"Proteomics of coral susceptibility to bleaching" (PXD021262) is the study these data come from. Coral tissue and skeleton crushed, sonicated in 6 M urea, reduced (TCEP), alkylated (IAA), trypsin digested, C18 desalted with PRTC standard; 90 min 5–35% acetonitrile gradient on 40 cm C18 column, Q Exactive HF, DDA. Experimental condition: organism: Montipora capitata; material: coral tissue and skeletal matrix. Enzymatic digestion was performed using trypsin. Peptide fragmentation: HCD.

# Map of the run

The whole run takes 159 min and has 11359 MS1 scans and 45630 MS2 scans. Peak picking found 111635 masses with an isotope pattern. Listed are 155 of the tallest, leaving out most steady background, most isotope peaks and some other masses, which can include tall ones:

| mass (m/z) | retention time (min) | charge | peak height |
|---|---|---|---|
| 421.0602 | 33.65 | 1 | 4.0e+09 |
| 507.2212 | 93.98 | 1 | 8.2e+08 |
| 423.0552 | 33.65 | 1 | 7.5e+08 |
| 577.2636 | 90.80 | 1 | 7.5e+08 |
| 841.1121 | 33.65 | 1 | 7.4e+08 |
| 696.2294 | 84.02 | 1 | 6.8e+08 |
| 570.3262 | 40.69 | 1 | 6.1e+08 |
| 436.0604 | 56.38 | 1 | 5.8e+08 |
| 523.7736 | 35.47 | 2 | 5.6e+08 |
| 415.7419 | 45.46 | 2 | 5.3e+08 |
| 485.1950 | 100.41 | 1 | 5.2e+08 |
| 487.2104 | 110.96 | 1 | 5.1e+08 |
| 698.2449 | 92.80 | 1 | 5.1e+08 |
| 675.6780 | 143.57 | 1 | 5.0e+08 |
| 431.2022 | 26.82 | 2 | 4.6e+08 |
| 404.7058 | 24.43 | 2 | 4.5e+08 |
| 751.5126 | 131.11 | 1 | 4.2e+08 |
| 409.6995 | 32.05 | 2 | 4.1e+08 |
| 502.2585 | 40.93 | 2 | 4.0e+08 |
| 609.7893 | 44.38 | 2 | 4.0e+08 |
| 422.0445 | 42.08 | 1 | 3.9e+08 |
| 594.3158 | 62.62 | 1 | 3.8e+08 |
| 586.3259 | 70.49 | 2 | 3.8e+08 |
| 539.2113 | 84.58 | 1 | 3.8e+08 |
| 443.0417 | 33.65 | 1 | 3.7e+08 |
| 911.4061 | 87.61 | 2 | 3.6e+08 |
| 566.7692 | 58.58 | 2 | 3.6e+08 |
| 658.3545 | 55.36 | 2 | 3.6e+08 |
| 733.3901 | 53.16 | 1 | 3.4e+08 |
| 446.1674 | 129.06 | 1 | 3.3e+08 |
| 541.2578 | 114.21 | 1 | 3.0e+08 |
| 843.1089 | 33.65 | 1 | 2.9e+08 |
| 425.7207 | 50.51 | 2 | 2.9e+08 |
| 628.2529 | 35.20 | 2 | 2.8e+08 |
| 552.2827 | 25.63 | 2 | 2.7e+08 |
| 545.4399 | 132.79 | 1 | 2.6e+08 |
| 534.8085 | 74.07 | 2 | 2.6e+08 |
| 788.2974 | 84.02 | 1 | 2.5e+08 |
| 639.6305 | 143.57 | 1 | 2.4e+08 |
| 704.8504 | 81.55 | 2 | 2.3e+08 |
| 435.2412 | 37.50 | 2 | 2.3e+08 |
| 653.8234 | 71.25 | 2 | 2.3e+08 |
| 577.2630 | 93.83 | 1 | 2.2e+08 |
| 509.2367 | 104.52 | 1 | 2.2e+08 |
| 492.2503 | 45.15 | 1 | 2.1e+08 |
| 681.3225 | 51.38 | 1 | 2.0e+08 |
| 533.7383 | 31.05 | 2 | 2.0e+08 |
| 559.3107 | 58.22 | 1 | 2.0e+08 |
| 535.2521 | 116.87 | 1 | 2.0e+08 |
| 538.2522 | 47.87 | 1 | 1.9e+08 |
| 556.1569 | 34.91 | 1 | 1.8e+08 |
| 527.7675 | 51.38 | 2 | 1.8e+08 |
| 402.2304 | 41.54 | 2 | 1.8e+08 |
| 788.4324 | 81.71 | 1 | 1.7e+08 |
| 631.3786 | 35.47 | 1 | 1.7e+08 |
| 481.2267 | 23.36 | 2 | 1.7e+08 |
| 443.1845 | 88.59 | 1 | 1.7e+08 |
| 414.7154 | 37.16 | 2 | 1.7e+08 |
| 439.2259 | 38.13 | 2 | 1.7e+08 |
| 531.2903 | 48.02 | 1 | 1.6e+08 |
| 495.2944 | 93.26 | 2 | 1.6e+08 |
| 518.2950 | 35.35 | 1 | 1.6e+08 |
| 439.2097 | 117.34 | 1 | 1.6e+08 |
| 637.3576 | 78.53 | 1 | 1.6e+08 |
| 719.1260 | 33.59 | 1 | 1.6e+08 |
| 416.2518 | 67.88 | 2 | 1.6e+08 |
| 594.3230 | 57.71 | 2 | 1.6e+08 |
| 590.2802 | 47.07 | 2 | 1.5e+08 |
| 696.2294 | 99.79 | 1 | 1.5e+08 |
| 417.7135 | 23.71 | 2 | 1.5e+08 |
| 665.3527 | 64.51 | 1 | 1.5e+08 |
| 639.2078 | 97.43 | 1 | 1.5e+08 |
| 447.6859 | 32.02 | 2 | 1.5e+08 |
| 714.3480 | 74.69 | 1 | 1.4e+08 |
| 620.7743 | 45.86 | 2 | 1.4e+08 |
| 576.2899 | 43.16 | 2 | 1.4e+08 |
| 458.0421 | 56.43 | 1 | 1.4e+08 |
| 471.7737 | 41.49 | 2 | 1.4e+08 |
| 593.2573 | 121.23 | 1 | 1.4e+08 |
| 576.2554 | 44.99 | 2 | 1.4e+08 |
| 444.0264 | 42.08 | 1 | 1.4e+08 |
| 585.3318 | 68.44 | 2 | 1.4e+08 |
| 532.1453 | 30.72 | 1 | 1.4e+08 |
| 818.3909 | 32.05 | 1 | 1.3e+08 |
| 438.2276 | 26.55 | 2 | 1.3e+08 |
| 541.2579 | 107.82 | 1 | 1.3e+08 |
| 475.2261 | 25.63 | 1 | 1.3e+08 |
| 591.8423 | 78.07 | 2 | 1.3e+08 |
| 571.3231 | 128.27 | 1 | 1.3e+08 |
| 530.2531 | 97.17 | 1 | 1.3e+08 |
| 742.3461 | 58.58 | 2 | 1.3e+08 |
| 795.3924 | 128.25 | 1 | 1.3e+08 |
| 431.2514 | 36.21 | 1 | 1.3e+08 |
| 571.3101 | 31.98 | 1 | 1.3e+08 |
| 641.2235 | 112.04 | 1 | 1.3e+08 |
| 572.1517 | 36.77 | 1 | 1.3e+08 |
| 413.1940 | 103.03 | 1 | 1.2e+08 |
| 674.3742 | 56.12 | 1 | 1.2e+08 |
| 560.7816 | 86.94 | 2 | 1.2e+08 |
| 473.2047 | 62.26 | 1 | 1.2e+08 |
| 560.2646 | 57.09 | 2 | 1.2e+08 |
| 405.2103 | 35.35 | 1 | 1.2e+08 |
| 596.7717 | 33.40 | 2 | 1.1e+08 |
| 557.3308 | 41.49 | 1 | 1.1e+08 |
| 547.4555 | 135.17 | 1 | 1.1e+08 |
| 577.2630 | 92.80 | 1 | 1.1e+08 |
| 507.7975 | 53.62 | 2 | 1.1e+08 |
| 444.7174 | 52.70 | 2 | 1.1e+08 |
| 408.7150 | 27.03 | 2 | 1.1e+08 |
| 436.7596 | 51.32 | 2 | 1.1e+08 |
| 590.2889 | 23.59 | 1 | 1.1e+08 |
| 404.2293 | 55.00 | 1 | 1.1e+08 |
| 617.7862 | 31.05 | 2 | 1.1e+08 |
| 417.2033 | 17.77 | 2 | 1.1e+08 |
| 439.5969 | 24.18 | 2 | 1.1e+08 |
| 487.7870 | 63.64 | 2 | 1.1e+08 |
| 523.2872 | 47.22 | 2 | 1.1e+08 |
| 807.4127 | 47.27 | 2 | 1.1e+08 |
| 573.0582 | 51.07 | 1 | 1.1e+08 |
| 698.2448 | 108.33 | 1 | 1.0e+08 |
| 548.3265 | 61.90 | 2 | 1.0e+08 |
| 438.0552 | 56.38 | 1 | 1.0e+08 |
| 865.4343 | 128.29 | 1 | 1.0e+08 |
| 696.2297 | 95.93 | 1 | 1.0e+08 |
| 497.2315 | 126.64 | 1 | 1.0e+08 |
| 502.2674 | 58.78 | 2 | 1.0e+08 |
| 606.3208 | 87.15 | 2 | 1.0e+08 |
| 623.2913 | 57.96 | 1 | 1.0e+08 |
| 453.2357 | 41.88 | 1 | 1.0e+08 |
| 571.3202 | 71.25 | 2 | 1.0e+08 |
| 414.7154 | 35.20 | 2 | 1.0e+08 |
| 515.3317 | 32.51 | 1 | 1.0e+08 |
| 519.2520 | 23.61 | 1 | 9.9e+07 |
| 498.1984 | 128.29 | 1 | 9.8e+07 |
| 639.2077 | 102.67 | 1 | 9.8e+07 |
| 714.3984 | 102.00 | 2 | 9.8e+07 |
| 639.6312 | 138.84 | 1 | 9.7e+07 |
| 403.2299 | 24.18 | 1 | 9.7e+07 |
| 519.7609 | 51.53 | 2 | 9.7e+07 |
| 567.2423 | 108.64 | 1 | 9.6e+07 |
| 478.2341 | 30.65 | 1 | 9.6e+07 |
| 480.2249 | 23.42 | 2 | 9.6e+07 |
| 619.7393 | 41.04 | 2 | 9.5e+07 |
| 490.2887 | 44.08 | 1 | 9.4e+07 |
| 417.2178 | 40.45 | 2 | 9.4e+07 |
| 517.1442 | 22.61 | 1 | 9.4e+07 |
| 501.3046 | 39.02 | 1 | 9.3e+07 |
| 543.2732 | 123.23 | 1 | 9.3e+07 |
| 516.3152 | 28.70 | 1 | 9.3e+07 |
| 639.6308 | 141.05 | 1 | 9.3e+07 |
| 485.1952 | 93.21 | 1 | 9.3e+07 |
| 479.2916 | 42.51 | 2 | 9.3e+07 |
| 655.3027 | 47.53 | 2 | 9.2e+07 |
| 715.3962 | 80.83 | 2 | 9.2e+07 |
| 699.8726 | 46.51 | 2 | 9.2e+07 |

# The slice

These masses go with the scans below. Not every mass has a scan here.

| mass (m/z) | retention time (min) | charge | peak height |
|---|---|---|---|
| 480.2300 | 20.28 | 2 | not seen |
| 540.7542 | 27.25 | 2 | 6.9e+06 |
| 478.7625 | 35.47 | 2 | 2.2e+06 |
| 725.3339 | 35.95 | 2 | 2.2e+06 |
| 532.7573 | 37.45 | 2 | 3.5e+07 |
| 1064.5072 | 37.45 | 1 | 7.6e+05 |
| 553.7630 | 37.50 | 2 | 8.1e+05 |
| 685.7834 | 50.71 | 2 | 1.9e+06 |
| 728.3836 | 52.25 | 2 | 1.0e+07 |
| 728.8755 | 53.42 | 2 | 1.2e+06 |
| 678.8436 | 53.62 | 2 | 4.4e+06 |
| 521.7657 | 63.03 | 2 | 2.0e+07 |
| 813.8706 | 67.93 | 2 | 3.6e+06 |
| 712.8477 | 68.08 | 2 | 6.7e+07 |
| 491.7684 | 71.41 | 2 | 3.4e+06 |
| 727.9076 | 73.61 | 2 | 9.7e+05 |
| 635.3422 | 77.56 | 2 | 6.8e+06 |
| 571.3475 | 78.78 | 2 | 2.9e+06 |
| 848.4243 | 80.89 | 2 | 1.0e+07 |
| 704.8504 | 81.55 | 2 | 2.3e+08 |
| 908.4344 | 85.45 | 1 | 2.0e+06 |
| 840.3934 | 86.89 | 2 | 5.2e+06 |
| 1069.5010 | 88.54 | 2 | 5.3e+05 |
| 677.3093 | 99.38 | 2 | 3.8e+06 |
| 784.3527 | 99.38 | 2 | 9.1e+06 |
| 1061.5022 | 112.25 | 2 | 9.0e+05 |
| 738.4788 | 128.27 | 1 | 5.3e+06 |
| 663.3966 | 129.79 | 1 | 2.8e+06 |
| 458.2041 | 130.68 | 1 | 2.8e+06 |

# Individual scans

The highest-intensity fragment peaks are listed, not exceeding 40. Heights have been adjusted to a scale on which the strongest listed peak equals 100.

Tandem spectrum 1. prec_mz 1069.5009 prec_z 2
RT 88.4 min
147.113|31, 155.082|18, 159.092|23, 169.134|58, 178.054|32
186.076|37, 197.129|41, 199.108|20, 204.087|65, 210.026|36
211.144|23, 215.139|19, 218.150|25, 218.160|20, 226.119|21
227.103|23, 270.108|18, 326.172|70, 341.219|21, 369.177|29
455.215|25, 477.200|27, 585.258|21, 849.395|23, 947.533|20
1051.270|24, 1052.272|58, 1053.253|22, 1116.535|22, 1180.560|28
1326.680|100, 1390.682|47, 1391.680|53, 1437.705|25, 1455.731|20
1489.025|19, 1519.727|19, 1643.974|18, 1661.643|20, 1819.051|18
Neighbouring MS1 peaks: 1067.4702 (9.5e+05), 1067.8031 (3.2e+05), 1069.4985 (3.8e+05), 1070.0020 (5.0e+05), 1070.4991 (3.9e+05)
Assigned peaks: {"y1": 147.113, "y2": 218.150, "y12-64": 1326.680, "y12": 1390.682, "y12+i": 1391.680, "y13-64": 1455.731, "y13": 1519.727}
Top hit: YSDGPVEPLDEEM[+15.9949]LSELAK, high

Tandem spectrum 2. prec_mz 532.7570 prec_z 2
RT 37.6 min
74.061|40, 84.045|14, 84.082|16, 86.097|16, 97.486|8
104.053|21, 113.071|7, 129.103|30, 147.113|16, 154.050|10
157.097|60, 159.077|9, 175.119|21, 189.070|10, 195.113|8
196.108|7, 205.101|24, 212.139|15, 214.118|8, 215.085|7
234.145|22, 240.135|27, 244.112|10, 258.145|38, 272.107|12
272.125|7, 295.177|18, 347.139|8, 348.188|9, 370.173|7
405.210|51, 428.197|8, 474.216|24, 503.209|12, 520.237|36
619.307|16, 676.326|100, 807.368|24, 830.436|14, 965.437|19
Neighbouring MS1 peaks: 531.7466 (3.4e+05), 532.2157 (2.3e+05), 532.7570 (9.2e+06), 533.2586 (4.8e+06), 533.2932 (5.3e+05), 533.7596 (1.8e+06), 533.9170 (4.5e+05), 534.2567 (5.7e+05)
Assigned peaks: {"Imm-T": 74.061, "Imm-K-17": 84.082, "Imm-M": 104.053, "a2": 129.103, "y1": 147.113, "b2": 157.097, "int. GT": 159.077, "int. MG": 189.070, "y2": 234.145, "b3-18": 240.135, "b3": 258.145, "int. GVD": 272.125, "int. GTMG": 347.139, "y3": 348.188, "y4": 405.210, "b5-18": 428.197, "y10-18^2": 474.216, "y5-17": 503.209, "y5": 520.237, "y6": 619.307, "y7": 676.326, "y8": 807.368, "y10": 965.437}
Top hit: VGTMGVDGNSK, very high

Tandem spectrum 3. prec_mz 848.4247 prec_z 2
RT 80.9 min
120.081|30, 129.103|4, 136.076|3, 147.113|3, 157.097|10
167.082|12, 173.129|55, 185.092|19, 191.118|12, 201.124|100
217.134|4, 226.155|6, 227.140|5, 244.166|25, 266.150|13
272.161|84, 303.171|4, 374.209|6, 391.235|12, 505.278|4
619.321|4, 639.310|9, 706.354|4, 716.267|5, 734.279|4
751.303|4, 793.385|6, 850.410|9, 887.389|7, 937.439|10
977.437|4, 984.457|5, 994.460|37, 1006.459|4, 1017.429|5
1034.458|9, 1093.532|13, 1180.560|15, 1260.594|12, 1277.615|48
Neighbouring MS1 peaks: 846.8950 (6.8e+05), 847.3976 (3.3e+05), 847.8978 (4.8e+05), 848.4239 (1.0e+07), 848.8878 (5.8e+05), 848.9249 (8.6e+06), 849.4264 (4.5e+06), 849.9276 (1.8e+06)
Assigned peaks: {"Imm-F": 120.081, "y1-18": 129.103, "y1": 147.113, "int. PS-28": 157.097, "int. PS-18": 167.082, "a2": 173.129, "int. PS": 185.092, "b2": 201.124, "y2-18": 226.155, "y2-17": 227.140, "y2": 244.166, "b3": 272.161, "y3-17": 374.209, "y3": 391.235, "y4": 505.278, "y5": 619.321, "y6": 706.354}
Top hit: SIAM[+15.9949]PSIGSGASNNFPK picked at isotope +2, low; alternatively SIAMP[+15.9949]SIGSGASNNFPK picked at isotope +2, very low
Too few site-determining ions to place the modification firmly.

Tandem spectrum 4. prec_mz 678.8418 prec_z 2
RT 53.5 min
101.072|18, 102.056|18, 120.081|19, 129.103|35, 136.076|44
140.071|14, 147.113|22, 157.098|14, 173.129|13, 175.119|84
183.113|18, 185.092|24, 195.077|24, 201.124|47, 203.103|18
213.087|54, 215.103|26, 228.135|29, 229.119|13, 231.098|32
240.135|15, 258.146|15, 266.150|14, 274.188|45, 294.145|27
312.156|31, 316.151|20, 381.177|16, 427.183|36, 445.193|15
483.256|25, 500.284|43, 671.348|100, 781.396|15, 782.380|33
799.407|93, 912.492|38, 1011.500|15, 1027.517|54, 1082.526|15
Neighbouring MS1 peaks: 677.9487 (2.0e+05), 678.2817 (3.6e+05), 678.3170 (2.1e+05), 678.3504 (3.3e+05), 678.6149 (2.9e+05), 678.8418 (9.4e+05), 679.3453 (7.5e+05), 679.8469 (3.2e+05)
Assigned peaks: {"Imm-Q": 101.072, "a1": 102.056, "int. TV-28": 173.129, "y1": 175.119, "int. TV-18": 183.113, "int. TV": 201.124, "a2": 203.103, "b2-18": 213.087, "int. VD": 215.103, "int. DI": 229.119, "b2": 231.098, "y2": 274.188, "b3-18": 312.156, "int. TVD": 316.151, "b4-18": 427.183, "b4": 445.193, "y4-17": 483.256, "y4": 500.284, "y6": 671.348, "y7-18": 781.396, "y7-17": 782.380, "y7": 799.407, "y8": 912.492, "y9": 1027.517}
Top hit: ETVDIQGNPEVR, very high

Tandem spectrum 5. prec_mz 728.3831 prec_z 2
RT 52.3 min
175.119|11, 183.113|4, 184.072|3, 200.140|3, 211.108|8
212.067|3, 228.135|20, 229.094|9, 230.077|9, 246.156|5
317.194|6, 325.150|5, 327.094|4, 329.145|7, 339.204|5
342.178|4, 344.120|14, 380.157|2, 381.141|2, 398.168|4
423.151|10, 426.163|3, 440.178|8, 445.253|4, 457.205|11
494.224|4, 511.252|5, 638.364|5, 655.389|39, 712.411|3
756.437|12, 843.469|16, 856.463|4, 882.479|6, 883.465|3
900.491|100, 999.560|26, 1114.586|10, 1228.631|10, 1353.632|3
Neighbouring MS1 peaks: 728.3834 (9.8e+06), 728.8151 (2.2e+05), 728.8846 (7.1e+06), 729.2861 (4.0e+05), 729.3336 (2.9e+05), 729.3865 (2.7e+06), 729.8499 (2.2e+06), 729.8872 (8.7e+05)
Assigned peaks: {"y1": 175.119, "a2": 200.140, "b2-17": 211.108, "b2": 228.135, "int. NN": 229.094, "int. ND": 230.077, "y2": 246.156, "y3": 317.194, "b3-17": 325.150, "int. NDV": 329.145, "int. PIQ": 339.204, "b3": 342.178, "int. NND": 344.120, "b4-17": 440.178, "y4": 445.253, "b4": 457.205, "y6-17": 638.364, "y6": 655.389, "y7": 756.437, "y8": 843.469, "y9-18": 882.479, "y9-17": 883.465, "y9": 900.491, "y10": 999.560, "y11": 1114.586, "y12": 1228.631}
Top hit: LNNDVGSTPIQAAR, very high

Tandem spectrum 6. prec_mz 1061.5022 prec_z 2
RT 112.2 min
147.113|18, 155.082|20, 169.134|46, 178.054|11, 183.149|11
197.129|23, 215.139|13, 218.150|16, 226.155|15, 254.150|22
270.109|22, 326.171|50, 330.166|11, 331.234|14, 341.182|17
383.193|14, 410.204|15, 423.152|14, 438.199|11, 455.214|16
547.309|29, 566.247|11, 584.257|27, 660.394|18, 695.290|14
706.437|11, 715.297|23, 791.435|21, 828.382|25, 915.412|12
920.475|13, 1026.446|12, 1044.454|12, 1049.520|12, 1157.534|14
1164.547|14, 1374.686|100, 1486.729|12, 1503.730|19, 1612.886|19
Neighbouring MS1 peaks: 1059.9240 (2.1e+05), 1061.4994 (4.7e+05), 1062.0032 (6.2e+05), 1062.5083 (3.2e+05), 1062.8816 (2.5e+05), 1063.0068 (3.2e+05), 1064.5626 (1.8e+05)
Compared with scan 1, this peptide measures about 16.00 Da lighter. Recurring here: scan 1's y1 and y2. Moved by the same mass: that scan's y12 to 1374.686, y13 to 1503.730.
Assigned peaks: {"y1": 147.113, "y2": 218.150, "int. GPV": 254.150, "int. DGP": 270.109, "int. PVE": 326.171, "int. LSE": 330.166, "y3": 331.234, "int. GPVE": 383.193, "b4": 423.152, "int. EPLD": 455.214, "y5": 547.309, "int. PLDEE": 584.257, "y6": 660.394, "int. PLDEEM": 715.297, "y7": 791.435, "y8": 920.475, "y9": 1049.520, "y10": 1164.547, "y12": 1374.686, "y13": 1503.730}
Top hit: YSDGPVEPLDEEMLSELAK, very high

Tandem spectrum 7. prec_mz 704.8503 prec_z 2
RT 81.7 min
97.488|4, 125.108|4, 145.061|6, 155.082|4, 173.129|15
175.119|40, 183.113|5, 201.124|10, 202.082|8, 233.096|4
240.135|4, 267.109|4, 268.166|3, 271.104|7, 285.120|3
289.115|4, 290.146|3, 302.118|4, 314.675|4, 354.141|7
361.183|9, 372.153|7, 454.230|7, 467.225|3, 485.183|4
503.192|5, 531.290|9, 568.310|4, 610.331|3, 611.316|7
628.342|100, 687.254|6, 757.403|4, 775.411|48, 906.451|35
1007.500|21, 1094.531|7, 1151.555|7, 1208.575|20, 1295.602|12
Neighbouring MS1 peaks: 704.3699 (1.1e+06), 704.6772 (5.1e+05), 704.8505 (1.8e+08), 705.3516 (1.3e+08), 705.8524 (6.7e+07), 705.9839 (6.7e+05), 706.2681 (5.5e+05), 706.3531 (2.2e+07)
Assigned peaks: {"int. SG": 145.061, "int. PG": 155.082, "a2": 173.129, "y1": 175.119, "b2-18": 183.113, "b2": 201.124, "int. SGG": 202.082, "int. TM": 233.096, "b3-18": 240.135, "int. PGI": 268.166, "int. SGGS": 289.115, "y2": 290.146, "y3": 361.183, "int. PGIAD": 454.230, "y5": 531.290, "y6-18": 610.331, "y6-17": 611.316, "y6": 628.342, "y7-18": 757.403, "y7": 775.411, "y8": 906.451, "y9": 1007.500, "y10": 1094.531, "y11": 1151.555, "y12": 1208.575, "y13": 1295.602}
Top hit: LSGGSTMFPGIADR, very high

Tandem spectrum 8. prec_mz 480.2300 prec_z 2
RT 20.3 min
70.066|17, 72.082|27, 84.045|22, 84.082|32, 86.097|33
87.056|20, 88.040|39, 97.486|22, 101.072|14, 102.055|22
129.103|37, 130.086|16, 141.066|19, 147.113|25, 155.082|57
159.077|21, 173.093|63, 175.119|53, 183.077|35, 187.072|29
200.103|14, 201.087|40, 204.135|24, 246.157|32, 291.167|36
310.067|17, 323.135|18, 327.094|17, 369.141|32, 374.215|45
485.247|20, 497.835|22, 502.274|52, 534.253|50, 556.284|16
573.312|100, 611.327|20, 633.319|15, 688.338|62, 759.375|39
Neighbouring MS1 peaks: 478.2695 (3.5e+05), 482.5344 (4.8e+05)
Assigned peaks: {"Imm-E-18": 84.045, "Imm-D": 88.040, "Imm-Q": 101.072, "a1": 102.055, "int. AD-28": 159.077, "a2": 173.093, "y1": 175.119, "b2-18": 183.077, "int. AD": 187.072, "int. AQ": 200.103, "b2": 201.087, "y2": 246.157, "b4-18": 369.141, "y3": 374.215, "y4-17": 485.247, "y4": 502.274, "y5-17": 556.284, "y5": 573.312, "y6": 688.338, "y7": 759.375}
Top hit: EAADAQQAR, very high

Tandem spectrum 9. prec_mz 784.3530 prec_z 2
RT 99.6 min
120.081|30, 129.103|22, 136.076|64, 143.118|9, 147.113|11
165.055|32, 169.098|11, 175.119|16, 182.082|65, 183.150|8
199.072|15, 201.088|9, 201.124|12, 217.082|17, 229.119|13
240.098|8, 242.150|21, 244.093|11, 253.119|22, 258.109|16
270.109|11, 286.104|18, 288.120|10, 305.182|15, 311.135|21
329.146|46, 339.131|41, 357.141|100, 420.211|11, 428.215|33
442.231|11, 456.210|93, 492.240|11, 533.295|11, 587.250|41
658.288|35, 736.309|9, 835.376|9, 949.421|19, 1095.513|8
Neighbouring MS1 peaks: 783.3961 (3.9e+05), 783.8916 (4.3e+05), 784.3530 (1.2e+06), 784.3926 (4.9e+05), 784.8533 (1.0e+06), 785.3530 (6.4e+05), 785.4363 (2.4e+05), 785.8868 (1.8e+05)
Assigned peaks: {"Imm-Y": 136.076, "y1": 175.119, "y3": 492.240, "y5": 736.309, "y6": 835.376, "y7": 949.421}
Top hit: YDGPSVNVEDMWR, moderate

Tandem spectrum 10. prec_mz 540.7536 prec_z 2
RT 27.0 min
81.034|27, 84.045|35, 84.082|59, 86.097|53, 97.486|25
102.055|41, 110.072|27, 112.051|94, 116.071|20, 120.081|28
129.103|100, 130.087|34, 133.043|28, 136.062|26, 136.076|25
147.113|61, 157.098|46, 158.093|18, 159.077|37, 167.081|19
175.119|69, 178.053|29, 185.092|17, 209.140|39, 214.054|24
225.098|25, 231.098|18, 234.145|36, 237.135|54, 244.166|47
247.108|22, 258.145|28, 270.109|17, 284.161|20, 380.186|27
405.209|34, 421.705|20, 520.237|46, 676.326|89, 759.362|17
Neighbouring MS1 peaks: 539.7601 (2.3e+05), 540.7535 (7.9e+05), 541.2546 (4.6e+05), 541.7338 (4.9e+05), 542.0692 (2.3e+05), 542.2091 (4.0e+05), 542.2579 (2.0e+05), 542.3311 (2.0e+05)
Against scan 2, the neutral mass is about 15.99 Da heavier. Recurring here: that scan's b2, b3, y1, y2, y4, y5 and y7.
Assigned peaks: {"Imm-K-17": 84.082, "a2": 129.103, "y1-17": 130.087, "y1": 147.113, "b2": 157.098, "y2": 234.145, "b3": 258.145, "y4": 405.209, "y5": 520.237, "y7": 676.326, "y8-64": 759.362}
Top hit: VGTM[+15.9949]GVDGNSK, very high

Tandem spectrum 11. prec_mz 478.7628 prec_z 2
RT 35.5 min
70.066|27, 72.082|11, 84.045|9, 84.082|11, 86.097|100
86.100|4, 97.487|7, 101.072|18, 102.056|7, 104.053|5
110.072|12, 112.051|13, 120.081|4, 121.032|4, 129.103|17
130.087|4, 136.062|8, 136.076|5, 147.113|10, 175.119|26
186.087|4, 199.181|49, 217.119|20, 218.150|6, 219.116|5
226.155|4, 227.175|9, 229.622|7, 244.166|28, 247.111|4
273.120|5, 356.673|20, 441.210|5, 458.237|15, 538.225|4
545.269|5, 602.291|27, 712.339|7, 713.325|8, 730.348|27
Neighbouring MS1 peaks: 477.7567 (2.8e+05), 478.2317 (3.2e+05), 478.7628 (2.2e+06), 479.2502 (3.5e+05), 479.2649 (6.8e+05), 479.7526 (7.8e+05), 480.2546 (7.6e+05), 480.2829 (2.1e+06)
Assigned peaks: {"Imm-P": 70.066, "Imm-Q-17": 84.045, "Imm-L/I": 86.097, "Imm-Q": 101.072, "y1": 175.119, "int. QG": 186.087, "a2": 199.181, "b2": 227.175, "y4^2": 229.622, "y2-17": 273.120, "y7-18^2": 356.673, "y4-17": 441.210, "y4": 458.237, "y5": 545.269, "y6": 602.291, "y7-18": 712.339, "y7-17": 713.325, "y7": 730.348}
Top hit: IIQGSPADR, very high

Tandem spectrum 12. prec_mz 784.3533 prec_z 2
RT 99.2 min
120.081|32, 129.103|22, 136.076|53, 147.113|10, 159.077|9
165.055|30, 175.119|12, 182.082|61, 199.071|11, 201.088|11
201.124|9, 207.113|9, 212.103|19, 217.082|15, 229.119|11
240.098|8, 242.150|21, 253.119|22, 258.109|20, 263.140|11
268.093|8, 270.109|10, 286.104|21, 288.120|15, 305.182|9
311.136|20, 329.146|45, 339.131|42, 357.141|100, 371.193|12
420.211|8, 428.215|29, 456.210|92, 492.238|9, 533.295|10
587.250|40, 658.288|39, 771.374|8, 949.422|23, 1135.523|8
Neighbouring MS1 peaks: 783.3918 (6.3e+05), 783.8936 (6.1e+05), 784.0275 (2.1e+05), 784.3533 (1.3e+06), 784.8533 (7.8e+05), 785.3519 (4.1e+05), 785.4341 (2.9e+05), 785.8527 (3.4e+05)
Assigned peaks: {"Imm-Y": 136.076, "y1": 175.119, "y3": 492.238, "y7": 949.422, "y9": 1135.523}
Top hit: YDGPSVNVEDMWR, low

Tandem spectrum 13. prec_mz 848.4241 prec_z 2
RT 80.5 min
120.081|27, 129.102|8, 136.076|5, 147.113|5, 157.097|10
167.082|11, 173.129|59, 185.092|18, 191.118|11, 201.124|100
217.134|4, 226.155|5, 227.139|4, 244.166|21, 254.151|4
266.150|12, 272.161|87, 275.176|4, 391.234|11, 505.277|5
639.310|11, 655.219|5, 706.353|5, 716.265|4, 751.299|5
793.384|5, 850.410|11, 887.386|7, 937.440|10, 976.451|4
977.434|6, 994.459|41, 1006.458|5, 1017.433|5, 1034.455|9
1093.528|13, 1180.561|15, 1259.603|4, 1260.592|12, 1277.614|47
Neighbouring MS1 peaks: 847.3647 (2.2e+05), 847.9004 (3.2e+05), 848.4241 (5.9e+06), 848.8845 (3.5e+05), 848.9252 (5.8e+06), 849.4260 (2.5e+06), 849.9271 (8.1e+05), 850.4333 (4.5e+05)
Assigned peaks: {"Imm-F": 120.081, "y1-18": 129.102, "y1": 147.113, "int. PS-28": 157.097, "int. PS-18": 167.082, "a2": 173.129, "int. PS": 185.092, "b2": 201.124, "y2-18": 226.155, "y2-17": 227.139, "y2": 244.166, "b3-18": 254.151, "b3": 272.161, "y3": 391.234, "y4": 505.277, "y6": 706.353}
Top hit: SIAM[+15.9949]PSIGSGASNNFPK picked at isotope +2, low; alternatively SIAMP[+15.9949]SIGSGASNNFPK picked at isotope +2, very low; alternatively SIAMPSIGSGASNNFP[+15.9949]K picked at isotope +2, very low
Too few site-determining ions to place the modification firmly.

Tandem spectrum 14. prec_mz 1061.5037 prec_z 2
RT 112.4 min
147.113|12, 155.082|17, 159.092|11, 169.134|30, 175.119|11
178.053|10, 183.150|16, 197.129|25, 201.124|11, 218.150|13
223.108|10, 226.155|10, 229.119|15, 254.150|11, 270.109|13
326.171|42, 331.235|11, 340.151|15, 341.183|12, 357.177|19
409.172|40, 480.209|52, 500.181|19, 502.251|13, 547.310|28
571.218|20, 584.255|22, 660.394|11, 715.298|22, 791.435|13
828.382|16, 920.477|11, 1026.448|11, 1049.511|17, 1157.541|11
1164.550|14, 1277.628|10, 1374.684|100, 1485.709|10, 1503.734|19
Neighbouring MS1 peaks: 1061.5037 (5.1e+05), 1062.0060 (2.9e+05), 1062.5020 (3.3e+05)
Same precursor as scan 6 and at about the same time. Shared peaks include scan 6's y5, y6, y7, y8, y9, y10, y12 and y13.
Assigned peaks: {"y1": 147.113, "y2-17": 201.124, "y2": 218.150, "a2": 223.108, "int. GPV": 254.150, "int. DGP": 270.109, "int. PVE": 326.171, "y3": 331.235, "y5": 547.310, "int. PLDEE": 584.255, "y6": 660.394, "int. PLDEEM": 715.298, "y7": 791.435, "y8": 920.477, "y9": 1049.511, "y10": 1164.550, "y11": 1277.628, "y12": 1374.684, "y13-18": 1485.709, "y13": 1503.734}
Top hit: YSDGPVEPLDEEMLSELAK, very high

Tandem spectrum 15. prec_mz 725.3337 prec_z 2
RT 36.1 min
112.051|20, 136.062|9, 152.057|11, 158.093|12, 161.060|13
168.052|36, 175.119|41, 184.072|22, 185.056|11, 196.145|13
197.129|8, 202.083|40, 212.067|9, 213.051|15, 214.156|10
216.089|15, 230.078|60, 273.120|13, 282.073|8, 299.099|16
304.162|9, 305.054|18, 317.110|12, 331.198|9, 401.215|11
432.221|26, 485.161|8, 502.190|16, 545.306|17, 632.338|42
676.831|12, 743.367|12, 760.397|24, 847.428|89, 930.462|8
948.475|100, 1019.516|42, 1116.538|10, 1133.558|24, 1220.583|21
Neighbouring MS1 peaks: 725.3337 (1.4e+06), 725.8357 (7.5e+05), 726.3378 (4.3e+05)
Assigned peaks: {"y1-17": 158.093, "y1": 175.119, "a2": 202.083, "b2-18": 212.067, "b2-17": 213.051, "b2": 230.078, "int. SNA": 273.120, "b3-18": 299.099, "y2": 304.162, "b3": 317.110, "y3": 432.221, "b5-17": 485.161, "b5": 502.190, "y4": 545.306, "y5": 632.338, "y6-17": 743.367, "y6": 760.397, "y7": 847.428, "y8-18": 930.462, "y8": 948.475, "y9": 1019.516, "y10-17": 1116.538, "y10": 1133.558, "y11": 1220.583}
Top hit: NDSNATSQSLQER, very high

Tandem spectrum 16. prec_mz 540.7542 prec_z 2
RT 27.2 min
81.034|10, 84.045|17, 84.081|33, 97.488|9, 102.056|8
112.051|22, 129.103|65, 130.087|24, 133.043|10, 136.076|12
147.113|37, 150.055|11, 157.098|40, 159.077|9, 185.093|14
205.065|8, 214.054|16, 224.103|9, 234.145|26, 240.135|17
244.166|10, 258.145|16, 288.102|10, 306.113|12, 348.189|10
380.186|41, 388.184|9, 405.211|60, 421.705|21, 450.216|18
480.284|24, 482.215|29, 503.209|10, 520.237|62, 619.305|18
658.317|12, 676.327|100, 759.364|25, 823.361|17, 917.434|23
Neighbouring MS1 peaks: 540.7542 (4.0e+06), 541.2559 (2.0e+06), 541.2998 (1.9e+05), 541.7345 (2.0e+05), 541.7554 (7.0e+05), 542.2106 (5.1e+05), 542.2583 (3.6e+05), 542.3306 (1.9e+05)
Same precursor as scan 10 and at about the same time. Shared peaks include scan 10's b2, b3, y1, y2, y4, y5 and y7.
Assigned peaks: {"Imm-K-17": 84.081, "a2": 129.103, "y1-17": 130.087, "y1": 147.113, "b2": 157.098, "int. GT": 159.077, "int. M[+15.9949]G": 205.065, "y2": 234.145, "b3-18": 240.135, "b3": 258.145, "int. GTM[+15.9949]-18": 288.102, "int. GTM[+15.9949]": 306.113, "y3": 348.189, "y4-17": 388.184, "y4": 405.211, "y10-18^2": 482.215, "y5-17": 503.209, "y5": 520.237, "y6": 619.305, "y7-18": 658.317, "y7": 676.327, "y8-64": 759.364, "y8": 823.361, "y10-64": 917.434}
Top hit: VGTM[+15.9949]GVDGNSK, very high

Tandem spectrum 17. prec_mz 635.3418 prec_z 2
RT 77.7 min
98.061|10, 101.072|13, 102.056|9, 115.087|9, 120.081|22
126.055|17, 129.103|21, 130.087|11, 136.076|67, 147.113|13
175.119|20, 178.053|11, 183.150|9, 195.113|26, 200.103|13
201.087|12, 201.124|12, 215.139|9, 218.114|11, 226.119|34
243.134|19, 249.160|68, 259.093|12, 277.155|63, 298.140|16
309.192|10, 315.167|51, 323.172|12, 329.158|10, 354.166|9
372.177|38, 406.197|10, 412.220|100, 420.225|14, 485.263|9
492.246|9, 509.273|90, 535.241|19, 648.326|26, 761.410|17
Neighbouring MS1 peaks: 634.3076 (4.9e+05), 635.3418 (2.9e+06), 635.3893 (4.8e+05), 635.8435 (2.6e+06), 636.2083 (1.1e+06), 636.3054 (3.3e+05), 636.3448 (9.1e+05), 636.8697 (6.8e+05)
Assigned peaks: {"Imm-Q": 101.072, "Imm-E": 102.056, "Imm-Y": 136.076, "int. PP": 195.113, "y2-18": 200.103, "y2-17": 201.087, "int. VE[+14.0157]-28": 215.139, "y2": 218.114, "int. PQ": 226.119, "int. VE[+14.0157]": 243.134, "a2": 249.160, "b2": 277.155, "y3-17": 298.140, "y3": 315.167, "int. PPQ": 323.172, "int. VE[+14.0157]E-18": 354.166, "int. VE[+14.0157]E": 372.177, "int. YVE[+14.0157]": 406.197, "y4": 412.220, "int. PPPQ": 420.225, "int. VE[+14.0157]EI": 485.263, "y5-17": 492.246, "y5": 509.273, "int. YVE[+14.0157]E": 535.241, "b5": 648.326, "b6": 761.410}
Top hit: IYVE[+14.0157]EIPPPQA, low; alternatively IYVEE[+14.0157]IPPPQA, low
Too few site-determining ions to place the modification firmly.

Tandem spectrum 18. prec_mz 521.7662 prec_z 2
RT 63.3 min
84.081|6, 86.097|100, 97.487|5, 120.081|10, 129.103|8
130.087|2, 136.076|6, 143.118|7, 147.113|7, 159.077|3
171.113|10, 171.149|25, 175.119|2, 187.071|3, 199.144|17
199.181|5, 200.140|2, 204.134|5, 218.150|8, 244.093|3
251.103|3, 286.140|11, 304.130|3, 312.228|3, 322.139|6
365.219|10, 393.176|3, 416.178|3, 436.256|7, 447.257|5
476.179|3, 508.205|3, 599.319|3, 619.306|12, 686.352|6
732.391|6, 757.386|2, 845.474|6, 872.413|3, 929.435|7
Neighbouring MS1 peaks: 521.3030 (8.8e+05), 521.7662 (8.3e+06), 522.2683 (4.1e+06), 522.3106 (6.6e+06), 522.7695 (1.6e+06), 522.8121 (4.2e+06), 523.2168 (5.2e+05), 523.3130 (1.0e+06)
Assigned peaks: {"Imm-K-17": 84.081, "Imm-L/I": 86.097, "Imm-F": 120.081, "y1-18": 129.103, "y1-17": 130.087, "Imm-Y": 136.076, "a2": 143.118, "y1": 147.113, "int. AS": 159.077, "b2": 171.113, "int. DA": 187.071, "y2-18": 200.140, "y2": 218.150, "int. GDA": 244.093, "int. SY": 251.103, "b3": 286.140, "int. ASY-18": 304.130, "int. ASY": 322.139, "y3": 365.219, "int. ASYA": 393.176, "y4": 436.256, "y5": 599.319, "y6": 686.352, "y7": 757.386, "y8": 872.413, "y9": 929.435}
Top hit: LGDASYAFAK, very high

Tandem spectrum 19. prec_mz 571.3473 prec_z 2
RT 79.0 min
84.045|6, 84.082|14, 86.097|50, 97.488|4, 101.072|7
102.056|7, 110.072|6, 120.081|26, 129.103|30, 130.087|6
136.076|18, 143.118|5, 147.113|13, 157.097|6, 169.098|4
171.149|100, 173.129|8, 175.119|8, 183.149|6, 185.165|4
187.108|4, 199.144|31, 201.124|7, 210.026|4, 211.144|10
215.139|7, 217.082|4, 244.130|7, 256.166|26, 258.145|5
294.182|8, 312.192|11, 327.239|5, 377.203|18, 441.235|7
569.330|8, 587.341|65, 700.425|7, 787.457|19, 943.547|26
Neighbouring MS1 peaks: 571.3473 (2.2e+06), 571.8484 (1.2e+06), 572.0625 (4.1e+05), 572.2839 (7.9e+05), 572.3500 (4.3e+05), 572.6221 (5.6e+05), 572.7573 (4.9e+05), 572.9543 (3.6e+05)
Assigned peaks: {"Imm-E-18": 84.045, "Imm-K-17": 84.082, "Imm-L/I": 86.097, "Imm-E": 102.056, "y1-18": 129.103, "y1-17": 130.087, "y1": 147.113, "int. VG": 157.097, "int. VS-18": 169.098, "a2": 171.149, "int. SL-28": 173.129, "int. LP-28": 183.149, "int. VS": 187.108, "b2": 199.144, "int. SL": 201.124, "int. LP": 211.144, "int. LT": 215.139, "int. GVS": 244.130, "b3": 256.166, "y2-18": 258.145, "int. PLT-18": 294.182, "int. PLT": 312.192, "y3": 377.203, "int. PLTE": 441.235, "y5-18": 569.330, "y5": 587.341, "y6": 700.425, "y7": 787.457, "y9": 943.547}
Top hit: VVGVSLPLTEK, very high

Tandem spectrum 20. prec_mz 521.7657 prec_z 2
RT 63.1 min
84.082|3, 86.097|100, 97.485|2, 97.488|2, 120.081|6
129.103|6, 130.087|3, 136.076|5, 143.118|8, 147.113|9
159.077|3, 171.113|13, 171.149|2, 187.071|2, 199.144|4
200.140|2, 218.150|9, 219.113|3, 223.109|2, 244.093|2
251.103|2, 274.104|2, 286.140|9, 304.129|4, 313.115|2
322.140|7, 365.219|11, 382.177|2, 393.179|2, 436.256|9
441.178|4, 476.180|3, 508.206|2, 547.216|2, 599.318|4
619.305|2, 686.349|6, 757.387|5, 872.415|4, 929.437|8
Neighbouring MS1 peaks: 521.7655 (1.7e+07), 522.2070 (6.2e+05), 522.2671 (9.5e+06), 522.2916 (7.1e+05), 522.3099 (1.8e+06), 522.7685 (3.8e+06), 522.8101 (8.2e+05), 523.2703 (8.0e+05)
Same precursor as scan 18 and at about the same time. The peaks in common include that scan's y2, y3, y4, y5, y6, y7, y8 and y9.
Assigned peaks: {"Imm-K-17": 84.082, "Imm-L/I": 86.097, "Imm-F": 120.081, "y1-18": 129.103, "y1-17": 130.087, "Imm-Y": 136.076, "a2": 143.118, "y1": 147.113, "int. AS": 159.077, "b2": 171.113, "int. DA": 187.071, "y2-18": 200.140, "y2": 218.150, "int. AF": 219.113, "int. SY-28": 223.109, "int. GDA": 244.093, "int. SY": 251.103, "int. DAS": 274.104, "b3": 286.140, "int. ASY-18": 304.129, "int. ASY": 322.140, "y3": 365.219, "int. YAF": 382.177, "int. ASYA": 393.179, "y4": 436.256, "y5": 599.318, "y6": 686.349, "y7": 757.387, "y8": 872.415, "y9": 929.437}
Top hit: LGDASYAFAK, very high

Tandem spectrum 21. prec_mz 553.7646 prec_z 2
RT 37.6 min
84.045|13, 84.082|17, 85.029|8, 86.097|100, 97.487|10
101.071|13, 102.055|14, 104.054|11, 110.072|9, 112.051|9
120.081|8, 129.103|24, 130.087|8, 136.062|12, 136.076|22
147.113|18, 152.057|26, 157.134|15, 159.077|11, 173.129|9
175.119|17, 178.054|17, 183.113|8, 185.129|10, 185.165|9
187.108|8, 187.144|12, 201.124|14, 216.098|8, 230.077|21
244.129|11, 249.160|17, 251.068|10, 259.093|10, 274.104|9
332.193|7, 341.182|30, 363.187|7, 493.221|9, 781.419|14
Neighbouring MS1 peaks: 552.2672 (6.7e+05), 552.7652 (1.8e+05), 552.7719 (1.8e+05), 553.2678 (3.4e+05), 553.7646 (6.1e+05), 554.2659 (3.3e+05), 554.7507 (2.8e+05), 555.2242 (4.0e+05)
Assigned peaks: {"Imm-K-17": 84.082, "Imm-L/I": 86.097, "y1-18": 129.103, "y1-17": 130.087, "y1": 147.113, "a2": 157.134, "b2": 185.129, "y2-17": 187.108, "y3-17": 244.129, "y4": 332.193}
Top hit: IADVDC[+57.0215]TAGGK, moderate

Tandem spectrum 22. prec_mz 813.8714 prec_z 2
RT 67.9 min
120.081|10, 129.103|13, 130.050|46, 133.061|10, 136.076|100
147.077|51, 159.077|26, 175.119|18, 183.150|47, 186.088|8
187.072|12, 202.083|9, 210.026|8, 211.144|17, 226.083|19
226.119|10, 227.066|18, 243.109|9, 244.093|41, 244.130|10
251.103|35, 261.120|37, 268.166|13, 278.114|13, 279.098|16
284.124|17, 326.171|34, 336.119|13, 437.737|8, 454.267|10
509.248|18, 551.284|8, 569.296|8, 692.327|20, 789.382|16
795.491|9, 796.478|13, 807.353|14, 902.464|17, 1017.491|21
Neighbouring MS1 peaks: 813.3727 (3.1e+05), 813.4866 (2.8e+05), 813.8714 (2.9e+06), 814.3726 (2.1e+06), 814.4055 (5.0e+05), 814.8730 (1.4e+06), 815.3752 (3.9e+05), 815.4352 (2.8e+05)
Assigned peaks: {"y1-17": 130.050, "Imm-Y": 136.076, "y1": 147.077, "a2": 159.077, "int. PI-28": 183.150, "b2": 187.072, "int. PI": 211.144, "y2-18": 243.109, "y2-17": 244.093, "int. DK": 244.130, "int. DY-28": 251.103, "y2": 261.120, "int. YN": 278.114, "int. DY": 279.098, "b3": 284.124, "int. PID": 326.171, "int. DGY": 336.119, "int. PIDK": 454.267, "int. PIDKD": 569.296}
Top hit: DAPIDKDGYLDYNQ, low

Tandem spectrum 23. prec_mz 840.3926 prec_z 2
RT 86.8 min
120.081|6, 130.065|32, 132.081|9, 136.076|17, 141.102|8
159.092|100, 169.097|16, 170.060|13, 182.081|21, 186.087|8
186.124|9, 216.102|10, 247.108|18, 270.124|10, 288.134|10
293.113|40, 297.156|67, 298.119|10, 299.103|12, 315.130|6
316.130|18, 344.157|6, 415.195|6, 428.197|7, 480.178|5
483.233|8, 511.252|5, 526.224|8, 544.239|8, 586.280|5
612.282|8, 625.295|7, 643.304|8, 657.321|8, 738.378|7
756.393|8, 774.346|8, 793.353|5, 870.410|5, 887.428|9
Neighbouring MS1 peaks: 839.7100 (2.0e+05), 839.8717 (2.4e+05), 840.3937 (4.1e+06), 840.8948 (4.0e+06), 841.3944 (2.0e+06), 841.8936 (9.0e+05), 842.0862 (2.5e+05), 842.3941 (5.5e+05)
Assigned peaks: {"Imm-Y": 136.076, "Imm-W": 159.092, "y1": 182.081, "y2-18": 293.113, "int. PAQ": 297.156, "int. NAE": 315.130, "int. AGTN": 344.157, "int. MPAQ": 428.197, "int. PAQW": 483.233, "b6-17": 511.252, "int. PAQWE": 612.282, "b7": 657.321, "b8-18": 738.378, "b8": 756.393, "y6": 793.353, "b9-17": 870.410, "b9": 887.428}
Top hit: IAGTNAEVMPAQWEY, high

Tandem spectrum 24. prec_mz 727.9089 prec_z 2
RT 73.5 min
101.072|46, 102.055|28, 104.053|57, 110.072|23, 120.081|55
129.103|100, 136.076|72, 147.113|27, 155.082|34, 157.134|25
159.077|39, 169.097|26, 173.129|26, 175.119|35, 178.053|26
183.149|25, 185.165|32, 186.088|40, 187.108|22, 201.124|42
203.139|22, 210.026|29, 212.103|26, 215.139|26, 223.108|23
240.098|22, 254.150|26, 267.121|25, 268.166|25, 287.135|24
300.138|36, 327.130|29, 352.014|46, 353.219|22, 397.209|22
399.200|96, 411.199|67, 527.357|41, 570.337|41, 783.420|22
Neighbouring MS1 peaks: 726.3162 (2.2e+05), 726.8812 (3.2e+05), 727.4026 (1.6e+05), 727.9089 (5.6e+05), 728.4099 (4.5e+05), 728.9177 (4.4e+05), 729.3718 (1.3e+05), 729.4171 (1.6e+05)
Assigned peaks: none
Top hit: unknown

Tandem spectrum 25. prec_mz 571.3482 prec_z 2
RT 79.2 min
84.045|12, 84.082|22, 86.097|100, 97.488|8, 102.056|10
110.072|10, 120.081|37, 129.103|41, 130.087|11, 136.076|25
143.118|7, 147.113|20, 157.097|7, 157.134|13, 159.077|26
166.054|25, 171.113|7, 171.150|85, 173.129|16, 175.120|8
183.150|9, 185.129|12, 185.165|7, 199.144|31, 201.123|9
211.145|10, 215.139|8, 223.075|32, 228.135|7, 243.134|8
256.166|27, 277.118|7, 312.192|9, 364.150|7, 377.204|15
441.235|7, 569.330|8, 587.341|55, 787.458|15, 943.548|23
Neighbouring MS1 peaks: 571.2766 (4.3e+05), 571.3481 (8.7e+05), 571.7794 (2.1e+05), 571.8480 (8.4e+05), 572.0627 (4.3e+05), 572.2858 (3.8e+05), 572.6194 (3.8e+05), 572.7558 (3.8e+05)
The same precursor as scan 19 and at about the same time. Shared peaks include that scan's b2, b3, y1, y3, y5, y7 and y9.
Assigned peaks: {"Imm-E-18": 84.045, "Imm-K-17": 84.082, "Imm-L/I": 86.097, "Imm-E": 102.056, "y1-18": 129.103, "y1-17": 130.087, "y1": 147.113, "int. VG": 157.097, "a2": 171.150, "int. SL-28": 173.129, "int. LP-28": 183.150, "b2": 199.144, "int. SL": 201.123, "int. LP": 211.145, "int. LT": 215.139, "b3": 256.166, "int. PLT": 312.192, "y3": 377.204, "int. PLTE": 441.235, "y5-18": 569.330, "y5": 587.341, "y7": 787.458, "y9": 943.548}
Top hit: VVGVSLPLTEK, very high

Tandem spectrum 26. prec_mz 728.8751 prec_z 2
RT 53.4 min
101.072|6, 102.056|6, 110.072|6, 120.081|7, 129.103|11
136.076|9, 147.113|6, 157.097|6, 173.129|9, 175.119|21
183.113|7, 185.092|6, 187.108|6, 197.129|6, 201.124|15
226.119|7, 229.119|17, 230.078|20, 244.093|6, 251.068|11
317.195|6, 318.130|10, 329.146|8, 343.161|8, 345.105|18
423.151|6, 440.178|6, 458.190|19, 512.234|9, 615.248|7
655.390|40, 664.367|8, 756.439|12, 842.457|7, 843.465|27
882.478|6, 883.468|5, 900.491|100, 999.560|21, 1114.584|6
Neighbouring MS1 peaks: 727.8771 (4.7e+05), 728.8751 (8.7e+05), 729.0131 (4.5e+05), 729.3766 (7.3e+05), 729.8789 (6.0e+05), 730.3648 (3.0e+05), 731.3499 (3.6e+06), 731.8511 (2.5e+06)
Against scan 5, the neutral mass is about 0.98 Da heavier. The peaks in common include that scan's y1, y3, y6, y7, y8, y9, y10 and y11. Shifted by that mass: that scan's b2 to 229.119, b3 to 343.161, b4 to 458.190.
Assigned peaks: {"Imm-Q": 101.072, "int. VG-28": 129.103, "int. VG": 157.097, "y1": 175.119, "a2": 201.124, "b2": 229.119, "int. N[+0.9840]N": 230.078, "y3": 317.195, "int. NDV": 329.146, "b3": 343.161, "int. N[+0.9840]ND": 345.105, "b4-18": 440.178, "b4": 458.190, "y6": 655.390, "y7": 756.439, "y8": 843.465, "y9-18": 882.478, "y9-17": 883.468, "y9": 900.491, "y10": 999.560, "y11": 1114.584}
Top hit: LN[+0.9840]NDVGSTPIQAAR, high

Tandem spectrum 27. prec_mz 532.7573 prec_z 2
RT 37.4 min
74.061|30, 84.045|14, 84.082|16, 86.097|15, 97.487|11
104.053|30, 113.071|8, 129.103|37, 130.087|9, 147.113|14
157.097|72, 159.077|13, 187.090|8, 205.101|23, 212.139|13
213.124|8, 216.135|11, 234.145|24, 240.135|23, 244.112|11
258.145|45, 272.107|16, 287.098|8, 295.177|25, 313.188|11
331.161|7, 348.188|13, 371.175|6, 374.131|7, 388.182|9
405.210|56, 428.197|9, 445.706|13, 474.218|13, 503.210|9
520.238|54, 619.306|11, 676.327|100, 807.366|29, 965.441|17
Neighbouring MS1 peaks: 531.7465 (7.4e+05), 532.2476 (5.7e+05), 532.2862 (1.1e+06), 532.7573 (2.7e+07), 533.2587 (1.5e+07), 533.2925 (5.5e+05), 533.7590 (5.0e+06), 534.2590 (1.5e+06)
Same precursor as scan 2 and at about the same time. The peaks in common include scan 2's y2, y3, y4, y5, y6, y7, y8 and y10.
Assigned peaks: {"Imm-T": 74.061, "Imm-K-17": 84.082, "Imm-M": 104.053, "a2": 129.103, "y1-17": 130.087, "y1": 147.113, "b2": 157.097, "int. GT": 159.077, "y2-18": 216.135, "y2": 234.145, "b3-18": 240.135, "b3": 258.145, "int. DGN": 287.098, "y3-17": 331.161, "y3": 348.188, "b4-18": 371.175, "int. DGNS": 374.131, "y4-17": 388.182, "y4": 405.210, "b5-18": 428.197, "y9-18^2": 445.706, "y10-18^2": 474.218, "y5-17": 503.210, "y5": 520.238, "y6": 619.306, "y7": 676.327, "y8": 807.366, "y10": 965.441}
Top hit: VGTMGVDGNSK, very high

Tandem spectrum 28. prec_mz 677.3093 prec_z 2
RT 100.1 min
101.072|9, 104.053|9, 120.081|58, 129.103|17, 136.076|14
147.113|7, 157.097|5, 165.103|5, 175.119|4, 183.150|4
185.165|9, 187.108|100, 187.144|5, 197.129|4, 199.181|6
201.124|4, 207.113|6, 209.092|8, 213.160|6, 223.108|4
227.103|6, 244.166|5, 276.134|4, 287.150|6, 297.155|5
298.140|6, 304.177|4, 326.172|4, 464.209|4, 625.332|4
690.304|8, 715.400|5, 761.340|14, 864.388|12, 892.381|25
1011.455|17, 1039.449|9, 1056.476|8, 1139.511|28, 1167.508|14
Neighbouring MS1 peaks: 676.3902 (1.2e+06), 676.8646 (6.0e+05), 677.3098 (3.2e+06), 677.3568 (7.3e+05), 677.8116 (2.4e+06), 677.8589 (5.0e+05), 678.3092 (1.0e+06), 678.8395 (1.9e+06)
Assigned peaks: {"Imm-Q": 101.072, "Imm-M": 104.053, "Imm-F": 120.081, "y2": 187.108, "int. PE-18": 209.092, "int. PE": 227.103, "int. FQ": 276.134, "b2-17": 287.150, "y3-18": 297.155, "y3-17": 298.140, "b2": 304.177, "b3": 464.209, "b5": 690.304, "b6": 761.340, "a7": 864.388, "b7": 892.381, "a8": 1011.455, "b8": 1039.449, "a9": 1139.511, "b9": 1167.508}
Top hit: FRC[+57.0215]PEAMFQPA, very high

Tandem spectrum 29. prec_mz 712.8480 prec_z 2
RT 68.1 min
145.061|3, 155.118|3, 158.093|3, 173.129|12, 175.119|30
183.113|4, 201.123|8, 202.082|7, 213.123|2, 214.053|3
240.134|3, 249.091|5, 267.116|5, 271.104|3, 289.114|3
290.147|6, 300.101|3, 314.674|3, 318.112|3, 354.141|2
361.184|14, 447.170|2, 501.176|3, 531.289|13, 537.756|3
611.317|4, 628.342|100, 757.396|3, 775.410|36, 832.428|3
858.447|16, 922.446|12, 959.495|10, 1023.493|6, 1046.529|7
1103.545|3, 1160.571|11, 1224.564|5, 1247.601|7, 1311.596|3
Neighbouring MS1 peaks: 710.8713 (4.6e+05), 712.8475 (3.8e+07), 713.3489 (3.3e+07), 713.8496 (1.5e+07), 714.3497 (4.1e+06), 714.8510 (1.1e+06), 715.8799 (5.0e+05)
Relative to scan 7, the neutral mass is about 16.00 Da heavier. Shared peaks include that scan's b2, y1, y2, y3, y5, y6 and y7. Shifted by that mass: scan 7's y8 to 922.446, y9 to 1023.493, y12 to 1224.564, y13 to 1311.596.
Assigned peaks: {"int. SG": 145.061, "y1-17": 158.093, "a2": 173.129, "y1": 175.119, "b2-18": 183.113, "b2": 201.123, "int. SGG": 202.082, "b3-18": 240.134, "int. TM[+15.9949]": 249.091, "int. SGGS": 289.114, "y2": 290.147, "y3": 361.184, "y5": 531.289, "y6-17": 611.317, "y6": 628.342, "y7-18": 757.396, "y7": 775.410, "y8-64": 858.447, "y8": 922.446, "y9-64": 959.495, "y9": 1023.493, "y10-64": 1046.529, "y11-64": 1103.545, "y12-64": 1160.571, "y12": 1224.564, "y13-64": 1247.601, "y13": 1311.596}
Top hit: LSGGSTM[+15.9949]FPGIADR, very high

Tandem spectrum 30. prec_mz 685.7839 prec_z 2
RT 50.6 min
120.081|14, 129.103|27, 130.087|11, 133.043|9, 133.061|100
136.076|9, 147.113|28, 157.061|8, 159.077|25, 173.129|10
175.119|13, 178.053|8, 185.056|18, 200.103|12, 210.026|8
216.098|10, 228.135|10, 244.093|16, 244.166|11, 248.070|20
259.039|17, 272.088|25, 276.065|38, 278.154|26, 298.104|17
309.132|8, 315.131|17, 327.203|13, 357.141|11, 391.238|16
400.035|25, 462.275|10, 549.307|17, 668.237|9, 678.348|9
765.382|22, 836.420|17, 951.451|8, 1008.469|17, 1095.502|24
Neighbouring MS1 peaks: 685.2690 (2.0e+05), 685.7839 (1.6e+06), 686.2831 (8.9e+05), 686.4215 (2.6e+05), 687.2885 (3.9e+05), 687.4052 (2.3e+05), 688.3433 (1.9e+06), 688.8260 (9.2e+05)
Assigned peaks: {"y1-18": 129.103, "y1-17": 130.087, "Imm-C(cam)": 133.043, "y1": 147.113, "int. GDA": 244.093, "a2": 248.070, "b2": 276.065, "y2": 278.154, "y3": 391.238, "y4": 462.275, "y5": 549.307, "y6": 678.348, "y7": 765.382, "y8": 836.420, "y9": 951.451, "y10": 1008.469, "y11": 1095.502}
Top hit: DC[+57.0215]SGDASESALMK, very high

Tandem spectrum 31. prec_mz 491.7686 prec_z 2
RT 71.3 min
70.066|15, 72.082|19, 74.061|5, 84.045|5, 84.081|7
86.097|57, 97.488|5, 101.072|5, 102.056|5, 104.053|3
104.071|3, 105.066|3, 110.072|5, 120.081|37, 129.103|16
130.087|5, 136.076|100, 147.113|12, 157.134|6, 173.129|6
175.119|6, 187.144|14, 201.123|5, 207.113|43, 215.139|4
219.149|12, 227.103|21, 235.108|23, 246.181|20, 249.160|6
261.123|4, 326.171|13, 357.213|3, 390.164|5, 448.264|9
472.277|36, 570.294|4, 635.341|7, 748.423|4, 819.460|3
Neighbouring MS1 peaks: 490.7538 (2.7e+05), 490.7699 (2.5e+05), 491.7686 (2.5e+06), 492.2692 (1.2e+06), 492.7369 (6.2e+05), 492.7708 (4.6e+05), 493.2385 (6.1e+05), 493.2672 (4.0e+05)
Assigned peaks: {"Imm-P": 70.066, "Imm-V": 72.082, "Imm-E-18": 84.045, "Imm-K-17": 84.081, "Imm-L/I": 86.097, "Imm-E": 102.056, "y1-18": 129.103, "y1-17": 130.087, "Imm-Y": 136.076, "y1": 147.113, "a2": 207.113, "int. PE": 227.103, "b2": 235.108, "y2": 246.181, "int. YP": 261.123, "int. PEV": 326.171, "y3-18": 357.213, "int. YPE": 390.164, "y4": 472.277, "y5": 635.341, "y6": 748.423, "y7": 819.460}
Top hit: YALYPEVK, very high

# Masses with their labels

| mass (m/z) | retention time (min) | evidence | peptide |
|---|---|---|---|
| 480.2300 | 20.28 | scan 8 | EAADAQQAR |
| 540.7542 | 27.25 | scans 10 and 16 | VGTM[+15.9949]GVDGNSK |
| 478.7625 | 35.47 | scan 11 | IIQGSPADR |
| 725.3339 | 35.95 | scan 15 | NDSNATSQSLQER |
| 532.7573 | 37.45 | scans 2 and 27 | VGTMGVDGNSK |
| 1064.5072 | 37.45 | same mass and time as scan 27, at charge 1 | VGTMGVDGNSK |
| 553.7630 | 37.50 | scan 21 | IADVDC[+57.0215]TAGGK (uncertain) |
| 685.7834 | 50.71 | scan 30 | DC[+57.0215]SGDASESALMK |
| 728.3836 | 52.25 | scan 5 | LNNDVGSTPIQAAR |
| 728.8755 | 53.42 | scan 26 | LN[+0.9840]NDVGSTPIQAAR |
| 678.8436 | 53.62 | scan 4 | ETVDIQGNPEVR |
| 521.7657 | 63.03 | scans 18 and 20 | LGDASYAFAK |
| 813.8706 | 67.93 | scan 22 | DAPIDKDGYLDYNQ (uncertain) |
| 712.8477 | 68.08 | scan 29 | LSGGSTM[+15.9949]FPGIADR |
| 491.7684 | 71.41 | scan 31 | YALYPEVK |
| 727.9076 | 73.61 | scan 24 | unassigned |
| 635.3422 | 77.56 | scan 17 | IYVE[+14.0157]EIPPPQA (site uncertain) |
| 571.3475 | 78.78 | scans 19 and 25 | VVGVSLPLTEK |
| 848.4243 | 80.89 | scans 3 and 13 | SIAM[+15.9949]PSIGSGASNNFPK picked at isotope +2 (site uncertain) |
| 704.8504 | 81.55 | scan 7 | LSGGSTMFPGIADR |
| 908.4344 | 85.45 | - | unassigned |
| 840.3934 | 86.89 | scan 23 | IAGTNAEVMPAQWEY |
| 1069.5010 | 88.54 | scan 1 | YSDGPVEPLDEEM[+15.9949]LSELAK |
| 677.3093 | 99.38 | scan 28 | FRC[+57.0215]PEAMFQPA |
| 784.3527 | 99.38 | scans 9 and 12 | YDGPSVNVEDMWR (uncertain) |
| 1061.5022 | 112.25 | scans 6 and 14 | YSDGPVEPLDEEMLSELAK |
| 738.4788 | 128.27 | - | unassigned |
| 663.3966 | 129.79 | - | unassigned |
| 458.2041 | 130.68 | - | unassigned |